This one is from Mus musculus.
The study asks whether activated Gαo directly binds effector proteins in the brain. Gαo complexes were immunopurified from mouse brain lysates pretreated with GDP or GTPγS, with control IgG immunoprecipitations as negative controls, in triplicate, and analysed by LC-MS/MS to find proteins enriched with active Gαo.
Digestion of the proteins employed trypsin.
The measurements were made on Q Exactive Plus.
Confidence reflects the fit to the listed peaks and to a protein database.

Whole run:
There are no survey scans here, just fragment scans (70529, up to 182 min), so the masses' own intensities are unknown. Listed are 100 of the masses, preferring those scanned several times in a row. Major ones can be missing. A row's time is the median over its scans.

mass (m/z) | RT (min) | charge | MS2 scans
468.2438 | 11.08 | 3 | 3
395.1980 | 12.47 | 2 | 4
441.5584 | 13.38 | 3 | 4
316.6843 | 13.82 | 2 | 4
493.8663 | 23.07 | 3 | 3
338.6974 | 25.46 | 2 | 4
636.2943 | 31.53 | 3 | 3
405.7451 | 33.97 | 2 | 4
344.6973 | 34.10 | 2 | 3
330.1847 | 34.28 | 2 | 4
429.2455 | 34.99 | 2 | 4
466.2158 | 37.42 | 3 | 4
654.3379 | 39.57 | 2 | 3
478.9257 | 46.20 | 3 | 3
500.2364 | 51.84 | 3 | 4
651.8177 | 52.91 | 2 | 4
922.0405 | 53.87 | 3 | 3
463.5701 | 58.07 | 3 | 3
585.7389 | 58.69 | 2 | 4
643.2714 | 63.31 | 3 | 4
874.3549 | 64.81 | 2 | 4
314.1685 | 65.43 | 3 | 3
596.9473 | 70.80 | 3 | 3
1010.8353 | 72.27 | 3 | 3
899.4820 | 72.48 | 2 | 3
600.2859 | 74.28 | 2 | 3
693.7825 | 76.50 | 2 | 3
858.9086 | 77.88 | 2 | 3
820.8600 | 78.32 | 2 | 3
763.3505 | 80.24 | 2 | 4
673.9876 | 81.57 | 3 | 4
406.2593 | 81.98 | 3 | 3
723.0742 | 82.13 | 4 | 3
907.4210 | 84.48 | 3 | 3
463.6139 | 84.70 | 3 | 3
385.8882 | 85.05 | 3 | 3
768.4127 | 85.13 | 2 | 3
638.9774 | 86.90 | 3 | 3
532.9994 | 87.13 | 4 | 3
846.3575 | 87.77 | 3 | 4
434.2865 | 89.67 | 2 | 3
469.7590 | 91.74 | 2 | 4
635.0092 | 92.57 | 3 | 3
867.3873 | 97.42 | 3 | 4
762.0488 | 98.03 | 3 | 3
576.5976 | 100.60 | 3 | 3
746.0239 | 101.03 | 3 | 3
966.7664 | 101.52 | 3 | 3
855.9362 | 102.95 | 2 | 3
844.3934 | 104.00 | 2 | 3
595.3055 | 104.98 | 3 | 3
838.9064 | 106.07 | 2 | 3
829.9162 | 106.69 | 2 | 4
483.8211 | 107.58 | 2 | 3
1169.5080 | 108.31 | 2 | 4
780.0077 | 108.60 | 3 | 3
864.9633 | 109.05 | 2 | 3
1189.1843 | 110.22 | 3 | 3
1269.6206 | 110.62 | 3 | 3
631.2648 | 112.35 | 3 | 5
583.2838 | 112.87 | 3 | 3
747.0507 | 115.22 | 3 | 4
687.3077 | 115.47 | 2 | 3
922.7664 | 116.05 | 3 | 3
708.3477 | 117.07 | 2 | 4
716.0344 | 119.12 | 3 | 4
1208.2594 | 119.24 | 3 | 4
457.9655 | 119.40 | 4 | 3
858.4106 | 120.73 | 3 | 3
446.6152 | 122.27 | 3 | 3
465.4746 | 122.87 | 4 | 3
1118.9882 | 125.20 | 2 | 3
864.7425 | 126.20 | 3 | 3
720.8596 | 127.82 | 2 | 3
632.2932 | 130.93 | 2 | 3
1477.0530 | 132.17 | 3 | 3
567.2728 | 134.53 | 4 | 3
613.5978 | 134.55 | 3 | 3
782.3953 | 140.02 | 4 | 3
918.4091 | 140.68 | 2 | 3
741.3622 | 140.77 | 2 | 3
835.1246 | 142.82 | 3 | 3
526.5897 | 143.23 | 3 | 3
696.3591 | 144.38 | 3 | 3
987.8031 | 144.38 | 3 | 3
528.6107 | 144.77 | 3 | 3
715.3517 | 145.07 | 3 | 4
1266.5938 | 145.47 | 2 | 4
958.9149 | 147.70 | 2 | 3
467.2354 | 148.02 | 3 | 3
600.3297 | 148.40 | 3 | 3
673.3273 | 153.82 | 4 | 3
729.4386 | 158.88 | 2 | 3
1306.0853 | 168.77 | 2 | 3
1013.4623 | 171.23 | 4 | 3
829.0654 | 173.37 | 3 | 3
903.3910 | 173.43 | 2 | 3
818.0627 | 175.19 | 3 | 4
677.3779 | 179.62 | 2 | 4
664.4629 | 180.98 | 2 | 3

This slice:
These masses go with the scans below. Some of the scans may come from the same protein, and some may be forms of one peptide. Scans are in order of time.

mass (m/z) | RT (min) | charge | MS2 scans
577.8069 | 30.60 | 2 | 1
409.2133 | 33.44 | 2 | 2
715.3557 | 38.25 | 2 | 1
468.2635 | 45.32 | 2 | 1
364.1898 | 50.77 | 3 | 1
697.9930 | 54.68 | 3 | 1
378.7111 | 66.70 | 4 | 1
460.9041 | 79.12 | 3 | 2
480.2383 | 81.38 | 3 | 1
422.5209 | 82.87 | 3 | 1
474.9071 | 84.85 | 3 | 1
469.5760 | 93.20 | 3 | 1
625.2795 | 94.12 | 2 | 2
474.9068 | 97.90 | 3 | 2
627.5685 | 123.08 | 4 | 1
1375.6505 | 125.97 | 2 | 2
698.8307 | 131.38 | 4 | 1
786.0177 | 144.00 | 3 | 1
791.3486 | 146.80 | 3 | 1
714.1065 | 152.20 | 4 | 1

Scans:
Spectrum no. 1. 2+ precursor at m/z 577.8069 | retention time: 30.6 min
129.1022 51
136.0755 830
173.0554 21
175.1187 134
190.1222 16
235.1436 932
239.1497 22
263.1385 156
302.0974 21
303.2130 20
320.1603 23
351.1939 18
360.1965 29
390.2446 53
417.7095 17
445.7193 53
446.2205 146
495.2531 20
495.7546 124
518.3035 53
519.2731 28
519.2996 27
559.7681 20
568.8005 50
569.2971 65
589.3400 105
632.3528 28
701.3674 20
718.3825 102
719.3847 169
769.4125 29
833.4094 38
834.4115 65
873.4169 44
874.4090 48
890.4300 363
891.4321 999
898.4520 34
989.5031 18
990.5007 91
Interpreted peaks: 175.12 [y(1)] | 569.30 [parent-NH3++] | 568.80 [parent-H2O++] | 898.45 [y(7)] | 769.41 [y(6)] | 519.27 [y(4)] | 632.35 [y(5)] | 239.15 [b(2)-H2O]
Possible sequences:
1. QKEHIAC(cam)LR - 0.90

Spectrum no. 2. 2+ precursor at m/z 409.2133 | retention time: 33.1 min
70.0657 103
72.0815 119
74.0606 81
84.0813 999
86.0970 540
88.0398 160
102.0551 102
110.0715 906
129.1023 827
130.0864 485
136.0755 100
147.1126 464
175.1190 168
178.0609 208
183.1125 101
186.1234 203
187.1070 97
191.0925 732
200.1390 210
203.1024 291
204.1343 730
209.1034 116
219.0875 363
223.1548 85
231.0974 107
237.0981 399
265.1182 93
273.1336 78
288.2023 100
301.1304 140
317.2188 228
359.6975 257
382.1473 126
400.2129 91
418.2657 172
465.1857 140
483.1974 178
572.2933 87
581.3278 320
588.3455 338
Interpreted peaks: 84.08 [imm. K-NH3] | 110.07 [imm. H] | 129.10 [y(1)-H2O] | 204.13 [y(2)] | 86.10 [imm. L/I] | 130.09 [y(1)-NH3] | 147.11 [y(1)] | 237.10 [b(2)] | 219.09 [b(2)-H2O] | 581.33 [y(5)] | 359.70 [y(6)++] | 317.22 [y(3)] | 186.12 [y(2)-H2O] | 483.20 [b(4)-H2O] | 418.27 [y(4)] | 301.13 [internal-HY] | 382.15 [b(3)-H2O] | 209.10 [a(2)] | 136.08 [imm. Y] | 187.11 [y(2)-NH3] | 265.12 [internal-YT] | 74.06 [imm. T] | 273.13 [internal-HY-CO]
Possible sequences:
1. (ac)-GHYTIGK - 0.90

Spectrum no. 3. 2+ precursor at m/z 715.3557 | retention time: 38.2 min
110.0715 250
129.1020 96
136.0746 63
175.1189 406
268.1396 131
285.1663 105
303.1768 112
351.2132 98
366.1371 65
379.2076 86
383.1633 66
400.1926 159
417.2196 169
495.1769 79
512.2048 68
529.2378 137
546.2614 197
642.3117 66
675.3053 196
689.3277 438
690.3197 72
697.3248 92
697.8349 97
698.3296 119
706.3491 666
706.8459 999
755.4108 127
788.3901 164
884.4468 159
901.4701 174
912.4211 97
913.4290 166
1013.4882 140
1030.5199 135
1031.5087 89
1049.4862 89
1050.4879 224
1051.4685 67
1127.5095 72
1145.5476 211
Interpreted peaks: 706.85 [parent-NH3++] | 706.35 [parent-H2O++] | 175.12 [y(1)] | 1145.55 [y(9)] | 546.26 [y(4)] | 675.31 [y(5)] | 901.47 [y(7)] | 417.22 [y(3)] | 788.39 [y(6)] | 884.45 [b(7)] | 400.19 [b(3)] | 1013.49 [b(8)] | 529.24 [b(4)] | 1030.52 [y(8)] | 268.14 [b(2)-NH3] | 755.41 [b(6)] | 303.18 [y(2)] | 285.17 [b(2)] | 512.20 [b(4)-NH3] | 642.31 [b(5)] | 383.16 [b(3)-NH3]
Possible sequences:
1. QRDELIEENQR - 0.99

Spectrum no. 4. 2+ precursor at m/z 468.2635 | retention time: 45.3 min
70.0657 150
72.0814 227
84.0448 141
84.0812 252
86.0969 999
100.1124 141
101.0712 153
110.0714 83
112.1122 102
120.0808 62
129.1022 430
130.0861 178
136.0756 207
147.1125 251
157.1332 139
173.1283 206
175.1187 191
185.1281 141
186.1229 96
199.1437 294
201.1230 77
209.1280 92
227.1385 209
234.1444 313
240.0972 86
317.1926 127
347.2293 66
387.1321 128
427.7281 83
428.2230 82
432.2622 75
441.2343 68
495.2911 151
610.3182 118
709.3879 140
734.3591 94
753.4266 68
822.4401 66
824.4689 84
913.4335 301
Interpreted peaks: 86.10 [imm. L/I] | 129.10 [y(1)-H2O] | 199.14 [a(2)] | 84.08 [imm. K-NH3] | 147.11 [y(1)] | 72.08 [imm. V] | 227.14 [b(2)] | 136.08 [imm. Y] | 130.09 [y(1)-NH3] | 495.29 [y(4)] | 709.39 [y(6)] | 610.32 [y(5)] | 112.11 [a(1)] | 186.12 [internal-GK] | 209.13 [b(2)-H2O] | 441.23 [b(4)]
Possible sequences:
1. (+26)-LSVDYGKK - 0.65
2. other - 0.35

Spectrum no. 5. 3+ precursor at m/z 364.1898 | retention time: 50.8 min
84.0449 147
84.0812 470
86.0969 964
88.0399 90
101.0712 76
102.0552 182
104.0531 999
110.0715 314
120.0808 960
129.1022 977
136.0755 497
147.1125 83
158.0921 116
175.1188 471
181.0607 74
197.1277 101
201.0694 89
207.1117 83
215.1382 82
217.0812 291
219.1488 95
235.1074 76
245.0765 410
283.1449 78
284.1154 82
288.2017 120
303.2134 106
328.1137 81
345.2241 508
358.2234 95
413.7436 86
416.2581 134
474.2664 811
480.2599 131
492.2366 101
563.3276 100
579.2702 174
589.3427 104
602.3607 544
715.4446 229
Interpreted peaks: 104.05 [imm. M] | 86.10 [imm. L/I] | 474.27 [y(4)] | 602.36 [y(5)] | 345.22 [y(3)] | 175.12 [y(1)] | 84.08 [imm. K-NH3] | 245.08 [internal-DE] | 217.08 [internal-DE-CO] | 715.44 [y(6)] | 102.06 [imm. E] | 84.04 [imm. E-H2O] | 480.26 [y(8)++] | 288.20 [y(2)] | 158.09 [y(1)-NH3] | 358.22 [y(6)++] | 88.04 [imm. D] | 413.74 [y(7)-H2O++]
Possible sequences:
1. MDELKEGLR - 0.99

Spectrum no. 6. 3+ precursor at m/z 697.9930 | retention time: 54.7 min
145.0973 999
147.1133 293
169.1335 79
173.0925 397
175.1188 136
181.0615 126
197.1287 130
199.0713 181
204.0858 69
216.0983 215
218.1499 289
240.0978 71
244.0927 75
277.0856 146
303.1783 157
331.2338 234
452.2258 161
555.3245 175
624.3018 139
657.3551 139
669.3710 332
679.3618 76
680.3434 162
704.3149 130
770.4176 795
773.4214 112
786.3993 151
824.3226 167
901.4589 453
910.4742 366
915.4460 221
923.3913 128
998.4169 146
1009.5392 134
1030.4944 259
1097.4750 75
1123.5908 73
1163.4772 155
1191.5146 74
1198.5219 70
Interpreted peaks: 145.10 [a(2)] | 770.42 [y(7)] | 901.46 [y(8)] | 173.09 [b(2)] | 669.37 [y(6)] | 147.11 [y(1)] | 218.15 [y(2)] | 1030.49 [y(9)] | 331.23 [y(3)] | 915.45 [b(8)] | 216.10 [internal-TN] | 555.32 [y(5)] | 452.23 [internal-NSHL] | 786.40 [b(7)] | 277.09 [internal-EM(ox)] | 657.36 [b(6)] | 244.09 [internal-QD] | 1191.51 [b(10)]
Possible sequences:
1. TAQDKIEEM(ox)EMTNSHLAK - 0.99

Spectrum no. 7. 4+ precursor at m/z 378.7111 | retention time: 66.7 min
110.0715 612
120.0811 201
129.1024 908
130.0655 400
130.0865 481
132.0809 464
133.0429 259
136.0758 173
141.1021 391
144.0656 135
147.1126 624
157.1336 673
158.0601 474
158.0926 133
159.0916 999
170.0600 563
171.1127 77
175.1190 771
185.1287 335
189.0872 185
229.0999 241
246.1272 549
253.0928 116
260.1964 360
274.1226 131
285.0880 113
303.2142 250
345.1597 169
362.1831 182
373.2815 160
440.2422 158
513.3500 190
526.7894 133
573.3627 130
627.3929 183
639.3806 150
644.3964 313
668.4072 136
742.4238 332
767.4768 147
Interpreted peaks: 159.09 [imm. W] | 129.10 [y(1)-H2O] | 147.11 [y(1)] | 110.07 [imm. H] | 130.09 [y(1)-NH3] | 260.20 [y(2)] | 373.28 [y(3)] | 639.38 [y(5)] | 767.48 [y(6)]
Possible sequences:
1. IWDTTQKEHLLK - 0.90
Likely interfering peptide: C(cam)LALATHDNPLKR (4+), giving 175.12 [y(1)] | 274.12 [b(2)] | 303.21 [y(2)] | 345.16 [b(3)] | 513.35 [y(4)] | 627.39 [y(5)] | 742.42 [y(6)]

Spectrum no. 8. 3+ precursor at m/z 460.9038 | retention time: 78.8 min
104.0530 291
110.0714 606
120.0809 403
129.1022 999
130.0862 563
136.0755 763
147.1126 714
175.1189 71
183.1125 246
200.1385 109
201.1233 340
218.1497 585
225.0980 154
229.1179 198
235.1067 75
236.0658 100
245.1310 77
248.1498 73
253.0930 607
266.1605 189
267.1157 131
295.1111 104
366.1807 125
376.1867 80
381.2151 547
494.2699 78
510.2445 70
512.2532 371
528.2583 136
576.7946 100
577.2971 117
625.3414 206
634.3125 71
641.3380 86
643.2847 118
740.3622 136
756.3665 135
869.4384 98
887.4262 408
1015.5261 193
Interpreted peaks: 129.10 [y(1)-H2O] | 136.08 [imm. Y] | 147.11 [y(1)] | 253.09 [internal-DH] | 110.07 [imm. H] | 218.15 [y(2)] | 130.09 [y(1)-NH3] | 381.22 [y(3)] | 887.43 [y(7)] | 120.08 [imm. F] | 512.25 [y(4)] | 201.12 [a(2)] | 104.05 [imm. M] | 625.34 [y(5)] | 229.12 [b(2)] | 1015.53 [y(8)] | 266.16 [internal-HK] | 225.10 [internal-DH-CO] | 740.36 [y(6)] | 528.26 [internal-DHKF] | 756.37 [b(6)] | 267.12 [internal-MY-CO] | 366.18 [b(3)] | 577.30 [y(9)++ isotope] | 200.14 [y(2)-H2O] | 295.11 [internal-MY] | 576.79 [y(9)++] | 869.44 [b(7)] | 641.34 [b(5)] | 376.19 [internal-FDL] | 494.27 [b(4)] | 245.13 [internal-LM] | 235.11 [internal-YA] | 634.31 [y(10)++]
Possible sequences:
1. LDHKFDLMYAK - 0.99

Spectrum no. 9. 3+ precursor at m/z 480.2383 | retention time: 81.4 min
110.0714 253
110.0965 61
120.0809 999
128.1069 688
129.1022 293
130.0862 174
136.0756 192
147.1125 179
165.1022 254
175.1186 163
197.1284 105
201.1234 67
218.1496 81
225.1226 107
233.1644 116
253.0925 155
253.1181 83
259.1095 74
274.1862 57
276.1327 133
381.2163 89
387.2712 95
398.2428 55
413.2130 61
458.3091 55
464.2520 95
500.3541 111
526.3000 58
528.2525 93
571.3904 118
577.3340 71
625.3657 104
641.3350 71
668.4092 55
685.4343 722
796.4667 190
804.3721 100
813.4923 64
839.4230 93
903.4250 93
Relative to scan 8, the neutral mass is about 58.00 Da heavier. Recurring here: that scan's y(1), y(2) and y(3).
Interpreted peaks: 120.08 [imm. F] | 128.11 [a(1)] | 129.10 [y(1)-H2O] | 110.07 [imm. H] | 136.08 [imm. Y] | 147.11 [y(1)] | 130.09 [y(1)-NH3] | 253.09 [internal-DH] | 464.25 [y(4)-CH4SO] | 528.25 [y(4)] | 903.43 [y(7)] | 381.22 [y(3)] | 253.12 [b(2)-H2O] | 218.15 [y(2)] | 641.34 [y(5)] | 577.33 [y(5)-CH4SO] | 201.12 [y(2)-NH3]
Possible sequences:
1. (ac)-LDHKFDLM(ox)YAK - 0.75
2. other - 0.25

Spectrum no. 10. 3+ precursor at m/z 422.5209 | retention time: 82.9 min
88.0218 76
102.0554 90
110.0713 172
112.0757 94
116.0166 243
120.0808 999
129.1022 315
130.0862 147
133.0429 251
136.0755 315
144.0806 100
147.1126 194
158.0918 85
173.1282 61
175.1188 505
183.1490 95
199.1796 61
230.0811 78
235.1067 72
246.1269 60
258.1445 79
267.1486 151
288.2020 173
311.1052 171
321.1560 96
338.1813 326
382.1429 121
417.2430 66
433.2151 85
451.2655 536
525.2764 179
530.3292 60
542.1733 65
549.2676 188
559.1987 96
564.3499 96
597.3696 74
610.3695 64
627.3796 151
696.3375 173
Interpreted peaks: 451.27 [y(3)] | 175.12 [y(1)] | 338.18 [y(2)] | 136.08 [imm. Y] | 133.04 [imm. C(cam)] | 311.11 [b(2)] | 382.14 [b(3)] | 564.35 [y(4)] | 321.16 [y(2)-NH3] | 158.09 [y(1)-NH3] | 542.17 [b(4)]
Possible sequences:
1. YM(ox)AC(cam)C(cam)LLYR - 0.99

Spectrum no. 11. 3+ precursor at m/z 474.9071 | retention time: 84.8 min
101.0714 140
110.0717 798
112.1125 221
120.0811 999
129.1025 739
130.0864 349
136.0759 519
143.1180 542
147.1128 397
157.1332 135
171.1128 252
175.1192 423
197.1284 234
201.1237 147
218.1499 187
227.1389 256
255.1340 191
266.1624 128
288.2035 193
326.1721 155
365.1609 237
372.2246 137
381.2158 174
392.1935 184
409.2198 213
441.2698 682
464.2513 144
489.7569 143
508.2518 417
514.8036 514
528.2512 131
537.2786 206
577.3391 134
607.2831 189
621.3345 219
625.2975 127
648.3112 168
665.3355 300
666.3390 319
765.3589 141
Against scan 8, this peptide measures about 42.01 Da heavier. Shared peaks include scan 8's y(1), y(2) and y(3).
Interpreted peaks: 120.08 [imm. F] | 110.07 [imm. H] | 129.10 [y(1)-H2O] | 136.08 [imm. Y] | 147.11 [y(1)] | 130.09 [y(1)-NH3] | 227.14 [a(2)] | 112.11 [a(1)] | 255.13 [b(2)] | 218.15 [y(2)] | 392.19 [b(3)] | 381.22 [y(3)] | 201.12 [y(2)-NH3] | 464.25 [y(4)-CH4SO] | 765.36 [b(6)-NH3] | 577.34 [y(5)-CH4SO] | 528.25 [y(4)]
Possible sequences:
1. (+26)-LDHKFDLM(ox)YAK - 0.85
2. other - 0.15

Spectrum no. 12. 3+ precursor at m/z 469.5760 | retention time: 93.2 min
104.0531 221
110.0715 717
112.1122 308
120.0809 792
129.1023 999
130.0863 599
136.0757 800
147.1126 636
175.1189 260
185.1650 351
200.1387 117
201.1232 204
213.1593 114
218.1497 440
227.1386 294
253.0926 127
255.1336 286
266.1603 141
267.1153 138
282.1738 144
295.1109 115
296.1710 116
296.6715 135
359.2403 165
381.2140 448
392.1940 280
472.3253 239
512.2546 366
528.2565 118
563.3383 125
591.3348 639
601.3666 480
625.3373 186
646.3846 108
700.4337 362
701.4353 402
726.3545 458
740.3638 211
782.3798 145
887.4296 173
Relative to scan 11, the neutral mass is about 15.99 Da lighter. The peaks in common include that scan's b(2), b(3), y(1), y(2) and y(3). Shifted by that mass: that scan's y(4) to 512.25.
Interpreted peaks: 129.10 [y(1)-H2O] | 136.08 [imm. Y] | 120.08 [imm. F] | 110.07 [imm. H] | 147.11 [y(1)] | 130.09 [y(1)-NH3] | 381.21 [y(3)] | 218.15 [y(2)] | 512.25 [y(4)] | 112.11 [a(1)] | 227.14 [a(2)] | 255.13 [b(2)] | 392.19 [b(3)] | 104.05 [imm. M] | 740.36 [y(6)] | 201.12 [y(2)-NH3] | 625.34 [y(5)] | 887.43 [y(7)] | 782.38 [b(6)] | 266.16 [internal-HK] | 267.12 [internal-MY-CO] | 253.09 [internal-DH] | 528.26 [internal-DHKF] | 200.14 [y(2)-H2O] | 295.11 [internal-MY]
Possible sequences:
1. (+26)-LDHKFDLMYAK - 0.85
2. other - 0.15

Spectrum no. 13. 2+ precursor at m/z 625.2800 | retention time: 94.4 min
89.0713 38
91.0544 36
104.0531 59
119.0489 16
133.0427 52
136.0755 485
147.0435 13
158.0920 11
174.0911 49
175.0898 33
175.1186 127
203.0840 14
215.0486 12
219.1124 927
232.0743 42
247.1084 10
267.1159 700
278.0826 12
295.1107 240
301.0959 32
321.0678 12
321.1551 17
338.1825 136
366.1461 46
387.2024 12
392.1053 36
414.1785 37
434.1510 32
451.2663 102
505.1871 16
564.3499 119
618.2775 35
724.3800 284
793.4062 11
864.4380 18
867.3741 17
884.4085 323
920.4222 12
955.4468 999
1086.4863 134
Against scan 10, this peptide measures about 16.00 Da lighter. Recurring here: that scan's y(1), y(2), y(3) and y(4). Shifted by that mass: that scan's b(2) to 295.11, b(3) to 366.15.
Interpreted peaks: 955.45 [y(7)] | 267.12 [a(2)] | 136.08 [imm. Y] | 884.41 [y(6)] | 724.38 [y(5)] | 295.11 [b(2)] | 338.18 [y(2)] | 1086.49 [y(8)] | 175.12 [y(1)] | 564.35 [y(4)] | 451.27 [y(3)] | 104.05 [imm. M] | 133.04 [imm. C(cam)] | 366.15 [b(3)] | 232.07 [internal-AC(cam)] | 392.11 [internal-AC(cam)C(cam)] | 175.09 [internal-MA-CO] | 434.15 [internal-C(cam)C(cam)L] | 321.16 [y(2)-NH3] | 505.19 [internal-AC(cam)C(cam)L] | 203.08 [internal-MA] | 321.07 [internal-C(cam)C(cam)] | 387.20 [internal-C(cam)LL] | 158.09 [y(1)-NH3]
Possible sequences:
1. YMAC(cam)C(cam)LLYR - 0.99

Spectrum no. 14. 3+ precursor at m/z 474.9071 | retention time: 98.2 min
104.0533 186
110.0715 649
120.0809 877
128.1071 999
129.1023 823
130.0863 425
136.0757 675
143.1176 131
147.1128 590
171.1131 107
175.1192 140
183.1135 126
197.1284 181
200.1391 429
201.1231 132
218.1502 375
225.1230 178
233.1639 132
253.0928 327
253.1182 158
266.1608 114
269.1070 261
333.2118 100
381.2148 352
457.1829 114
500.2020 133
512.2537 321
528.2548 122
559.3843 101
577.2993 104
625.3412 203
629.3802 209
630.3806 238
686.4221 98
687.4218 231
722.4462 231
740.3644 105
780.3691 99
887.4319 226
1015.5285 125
Against scan 8, the neutral mass is about 42.01 Da heavier. Shared peaks include scan 8's y(1), y(2), y(3), y(4), y(5), y(6), y(7) and y(8).
Interpreted peaks: 128.11 [a(1)] | 120.08 [imm. F] | 129.10 [y(1)-H2O] | 136.08 [imm. Y] | 110.07 [imm. H] | 147.11 [y(1)] | 200.14 [y(2)-H2O] | 130.09 [y(1)-NH3] | 218.15 [y(2)] | 381.21 [y(3)] | 253.09 [internal-DH] | 512.25 [y(4)] | 887.43 [y(7)] | 625.34 [y(5)] | 104.05 [imm. M] | 253.12 [b(2)-H2O] | 201.12 [y(2)-NH3] | 1015.53 [y(8)] | 528.25 [internal-DHKF] | 266.16 [internal-HK] | 740.36 [y(6)] | 780.37 [b(6)-H2O]
Possible sequences:
1. (ac)-LDHKFDLMYAK - 0.80
2. other - 0.20

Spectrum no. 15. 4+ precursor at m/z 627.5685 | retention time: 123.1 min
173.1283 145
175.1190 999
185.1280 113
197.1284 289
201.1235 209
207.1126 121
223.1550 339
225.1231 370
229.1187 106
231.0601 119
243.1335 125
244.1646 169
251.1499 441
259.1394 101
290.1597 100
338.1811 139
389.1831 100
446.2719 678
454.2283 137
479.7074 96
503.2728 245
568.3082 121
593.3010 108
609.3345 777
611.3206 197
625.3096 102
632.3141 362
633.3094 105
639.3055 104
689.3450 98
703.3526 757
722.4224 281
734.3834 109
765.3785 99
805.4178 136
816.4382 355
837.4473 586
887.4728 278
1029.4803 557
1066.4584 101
Interpreted peaks: 175.12 [y(1)] | 609.33 [y(5)] | 446.27 [y(4)] | 837.45 [y(7)] | 251.15 [b(2)] | 223.16 [a(2)] | 722.42 [y(6)] | 201.12 [internal-IS] | 173.13 [internal-IS-CO] | 338.18 [b(3)] | 593.30 [b(6)] | 229.12 [internal-LD] | 259.14 [y(2)-NH3]
Possible sequences:
1. HISPSAKPFEN(deam)GQYLDIYGITR - 0.60
2. HISPSAKPFENGQ(deam)YLDIYGITR - 0.25
3. other - 0.15

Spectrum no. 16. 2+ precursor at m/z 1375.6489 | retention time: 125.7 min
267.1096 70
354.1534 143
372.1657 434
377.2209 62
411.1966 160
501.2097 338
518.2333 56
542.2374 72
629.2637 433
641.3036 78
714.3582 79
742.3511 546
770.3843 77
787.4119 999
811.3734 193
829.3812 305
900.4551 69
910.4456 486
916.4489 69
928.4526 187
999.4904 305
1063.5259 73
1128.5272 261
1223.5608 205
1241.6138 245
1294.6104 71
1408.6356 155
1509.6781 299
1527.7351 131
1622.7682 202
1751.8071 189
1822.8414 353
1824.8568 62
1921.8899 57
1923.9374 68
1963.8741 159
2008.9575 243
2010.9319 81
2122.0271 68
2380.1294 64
Interpreted peaks: 787.41 [y(7)] | 742.35 [b(6)] | 910.45 [b(8)-H2O] | 372.17 [b(3)] | 629.26 [b(5)] | 1822.84 [y(16)] | 501.21 [b(4)] | 999.49 [b(9)] | 829.38 [b(7)] | 1509.68 [y(13)] | 1128.53 [b(10)] | 1241.61 [b(11)] | 2008.96 [y(18)] | 1223.56 [y(10)] | 1622.77 [y(14)] | 811.37 [b(7)-H2O] | 1751.81 [y(15)] | 928.45 [b(8)] | 411.20 [internal-PANQ] | 1963.87 [b(17)] | 1408.64 [y(12)] | 354.15 [b(3)-H2O] | 1527.74 [b(14)] | 714.36 [a(6)] | 641.30 [internal-PANQMV] | 770.38 [y(7)-NH3] | 1063.53 [y(9)] | 542.24 [internal-PANQM] | 1294.61 [y(11)] | 267.11 [internal-HE] | 916.45 [y(8)] | 900.46 [a(8)] | 2122.03 [y(19)] | 377.22 [y(3)] | 1921.89 [y(17)]
Possible sequences:
1. AYHEQLSVAEITNAC(cam)FEPANQMVK - 0.99

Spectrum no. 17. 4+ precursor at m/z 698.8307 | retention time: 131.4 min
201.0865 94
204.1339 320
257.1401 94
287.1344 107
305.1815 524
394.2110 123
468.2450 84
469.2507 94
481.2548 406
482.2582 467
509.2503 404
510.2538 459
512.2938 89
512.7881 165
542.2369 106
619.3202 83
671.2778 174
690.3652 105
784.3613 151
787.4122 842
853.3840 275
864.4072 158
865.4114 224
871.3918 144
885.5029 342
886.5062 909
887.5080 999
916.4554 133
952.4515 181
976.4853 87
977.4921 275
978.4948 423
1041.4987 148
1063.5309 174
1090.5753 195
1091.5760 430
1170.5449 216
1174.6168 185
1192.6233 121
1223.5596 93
Interpreted peaks: no assignments
Possible sequences: not identified

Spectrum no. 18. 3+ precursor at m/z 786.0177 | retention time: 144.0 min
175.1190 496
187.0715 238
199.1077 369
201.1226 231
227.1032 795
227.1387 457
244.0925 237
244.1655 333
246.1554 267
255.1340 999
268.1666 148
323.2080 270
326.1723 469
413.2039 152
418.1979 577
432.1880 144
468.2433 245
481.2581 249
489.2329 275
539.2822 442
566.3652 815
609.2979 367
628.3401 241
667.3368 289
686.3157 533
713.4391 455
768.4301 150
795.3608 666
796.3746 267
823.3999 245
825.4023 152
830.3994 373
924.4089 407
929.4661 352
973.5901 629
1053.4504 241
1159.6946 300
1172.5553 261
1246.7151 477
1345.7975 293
Interpreted peaks: 795.36 [y(7)] | 175.12 [y(1)] | 924.41 [y(8)] | 830.40 [b(6)] | 609.30 [y(5)] | 929.47 [b(7)] | 667.34 [b(5)] | 246.16 [y(2)] | 1172.56 [b(10)] | 481.26 [b(4)] | 1053.45 [y(9)] | 244.09 [internal-GEG]
Possible sequences:
1. (+26)-AFVHWYVGEGMEEGEFSEAR - 0.65
2. other - 0.35

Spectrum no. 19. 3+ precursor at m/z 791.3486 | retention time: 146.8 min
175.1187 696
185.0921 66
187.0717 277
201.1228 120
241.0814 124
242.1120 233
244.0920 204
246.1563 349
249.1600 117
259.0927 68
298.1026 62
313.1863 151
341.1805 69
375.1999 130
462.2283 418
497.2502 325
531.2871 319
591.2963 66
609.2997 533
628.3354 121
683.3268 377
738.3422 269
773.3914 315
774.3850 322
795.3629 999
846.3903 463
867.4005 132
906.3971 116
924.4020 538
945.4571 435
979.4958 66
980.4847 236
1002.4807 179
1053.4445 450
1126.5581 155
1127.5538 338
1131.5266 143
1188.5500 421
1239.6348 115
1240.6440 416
Interpreted peaks: 795.36 [y(7)] | 175.12 [y(1)] | 924.40 [y(8)] | 609.30 [y(5)] | 846.39 [b(6)] | 1053.44 [y(9)] | 945.46 [b(7)] | 1188.55 [b(10)] | 462.23 [y(4)] | 683.33 [b(5)] | 246.16 [y(2)] | 497.25 [b(4)] | 187.07 [internal-GE] | 738.34 [y(6)] | 244.09 [internal-GEG] | 1002.48 [b(8)] | 1131.53 [b(9)] | 375.20 [y(3)] | 241.08 [internal-EE-H2O] | 906.40 [y(8)-H2O] | 259.09 [internal-EE] | 591.30 [y(5)-H2O]
Possible sequences:
1. (ac)-AFVHWYVGEGMEEGEFSEAR - 0.70
2. other - 0.30

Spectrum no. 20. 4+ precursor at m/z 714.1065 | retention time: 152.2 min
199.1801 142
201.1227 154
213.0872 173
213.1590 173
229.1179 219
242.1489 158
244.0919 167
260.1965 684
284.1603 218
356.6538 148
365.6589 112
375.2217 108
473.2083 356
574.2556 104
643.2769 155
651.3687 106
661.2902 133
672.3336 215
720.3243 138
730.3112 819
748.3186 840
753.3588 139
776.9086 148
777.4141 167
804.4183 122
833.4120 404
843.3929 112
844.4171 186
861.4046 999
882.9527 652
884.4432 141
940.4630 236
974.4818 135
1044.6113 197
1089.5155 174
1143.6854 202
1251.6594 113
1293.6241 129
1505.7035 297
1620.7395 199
Interpreted peaks: 861.40 [b(9)] | 748.32 [b(8)] | 730.31 [b(8)-H2O] | 260.20 [y(2)] | 882.95 [y(15)++] | 833.41 [a(9)] | 473.21 [b(5)] | 940.46 [y(16)++] | 229.12 [internal-ID] | 1089.52 [b(11)] | 213.09 [internal-DP] | 777.41 [y(13)++ isotope] | 643.28 [b(7)-H2O] | 201.12 [internal-SL] | 776.91 [y(13)++] | 720.32 [a(8)] | 974.48 [b(10)] | 661.29 [b(7)] | 1251.66 [y(10)] | 365.66 [b(8)-H2O++] | 843.39 [b(9)-H2O] | 375.22 [y(3)] | 651.37 [y(5)] | 574.26 [b(6)]
Possible sequences:
1. RGSGDTSSLIDPDTSLSELRDIYDLK - 0.90

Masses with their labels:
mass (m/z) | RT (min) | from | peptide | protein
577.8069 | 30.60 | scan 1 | QKEHIAC(cam)LR | Lrrfip2
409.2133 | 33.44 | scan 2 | (ac)-GHYTIGK | Tuba1a (or a close relative)
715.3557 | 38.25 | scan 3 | QRDELIEENQR | Lrrfip2
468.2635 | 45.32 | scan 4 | (+26)-LSVDYGKK (uncertain) | Tuba1a (or a close relative), if the peptide is right
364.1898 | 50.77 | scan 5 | MDELKEGLR | Lrrfip2
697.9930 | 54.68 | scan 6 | TAQDKIEEM(ox)EMTNSHLAK | Lrrfip2
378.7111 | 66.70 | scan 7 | IWDTTQKEHLLK | Wdr1
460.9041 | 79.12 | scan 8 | LDHKFDLMYAK | Tuba1a (or a close relative)
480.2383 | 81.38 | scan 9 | (ac)-LDHKFDLM(ox)YAK (uncertain) | Tuba1a (or a close relative), if the peptide is right
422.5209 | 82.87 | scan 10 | YM(ox)AC(cam)C(cam)LLYR | Tuba1a (or a close relative)
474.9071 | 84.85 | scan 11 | (+26)-LDHKFDLM(ox)YAK | Tuba1a (or a close relative)
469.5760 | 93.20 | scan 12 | (+26)-LDHKFDLMYAK | Tuba1a (or a close relative)
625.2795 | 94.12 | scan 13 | YMAC(cam)C(cam)LLYR | Tuba1a (or a close relative)
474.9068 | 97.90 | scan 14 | (ac)-LDHKFDLMYAK (uncertain) | Tuba1a (or a close relative), if the peptide is right
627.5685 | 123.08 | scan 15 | HISPSAKPFEN(deam)GQYLDIYGITR (site uncertain) | Negr1
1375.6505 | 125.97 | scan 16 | AYHEQLSVAEITNAC(cam)FEPANQMVK | Tuba1a (or a close relative)
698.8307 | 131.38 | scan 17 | unlabelled | -
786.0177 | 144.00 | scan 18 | (+26)-AFVHWYVGEGMEEGEFSEAR (uncertain) | Tuba1a (or a close relative), if the peptide is right
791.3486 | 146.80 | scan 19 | (ac)-AFVHWYVGEGMEEGEFSEAR (uncertain) | Tuba1a (or a close relative), if the peptide is right
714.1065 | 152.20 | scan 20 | RGSGDTSSLIDPDTSLSELRDIYDLK | Lrrfip2

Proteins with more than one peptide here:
- Scans 1, 3, 5, 6 and 20: 5 peptides of Leucine-rich repeat flightless-interacting protein 2 (Lrrfip2, A0A668KLE1). These scans cover residues 327-352, 443-462, 494-502 and 689-706 of its 722 residues.
- Scans 2, 8, 10, 11, 12, 13 and 16: 4 peptides of Tubulin alpha-1A chain (Tuba1a, P68369). These scans cover residues 106-112, 281-304, 312-320 and 391-401 of its 451 residues. Each could also come from a close relative. Scans 4, 9, 14, 18 and 19 may belong here too.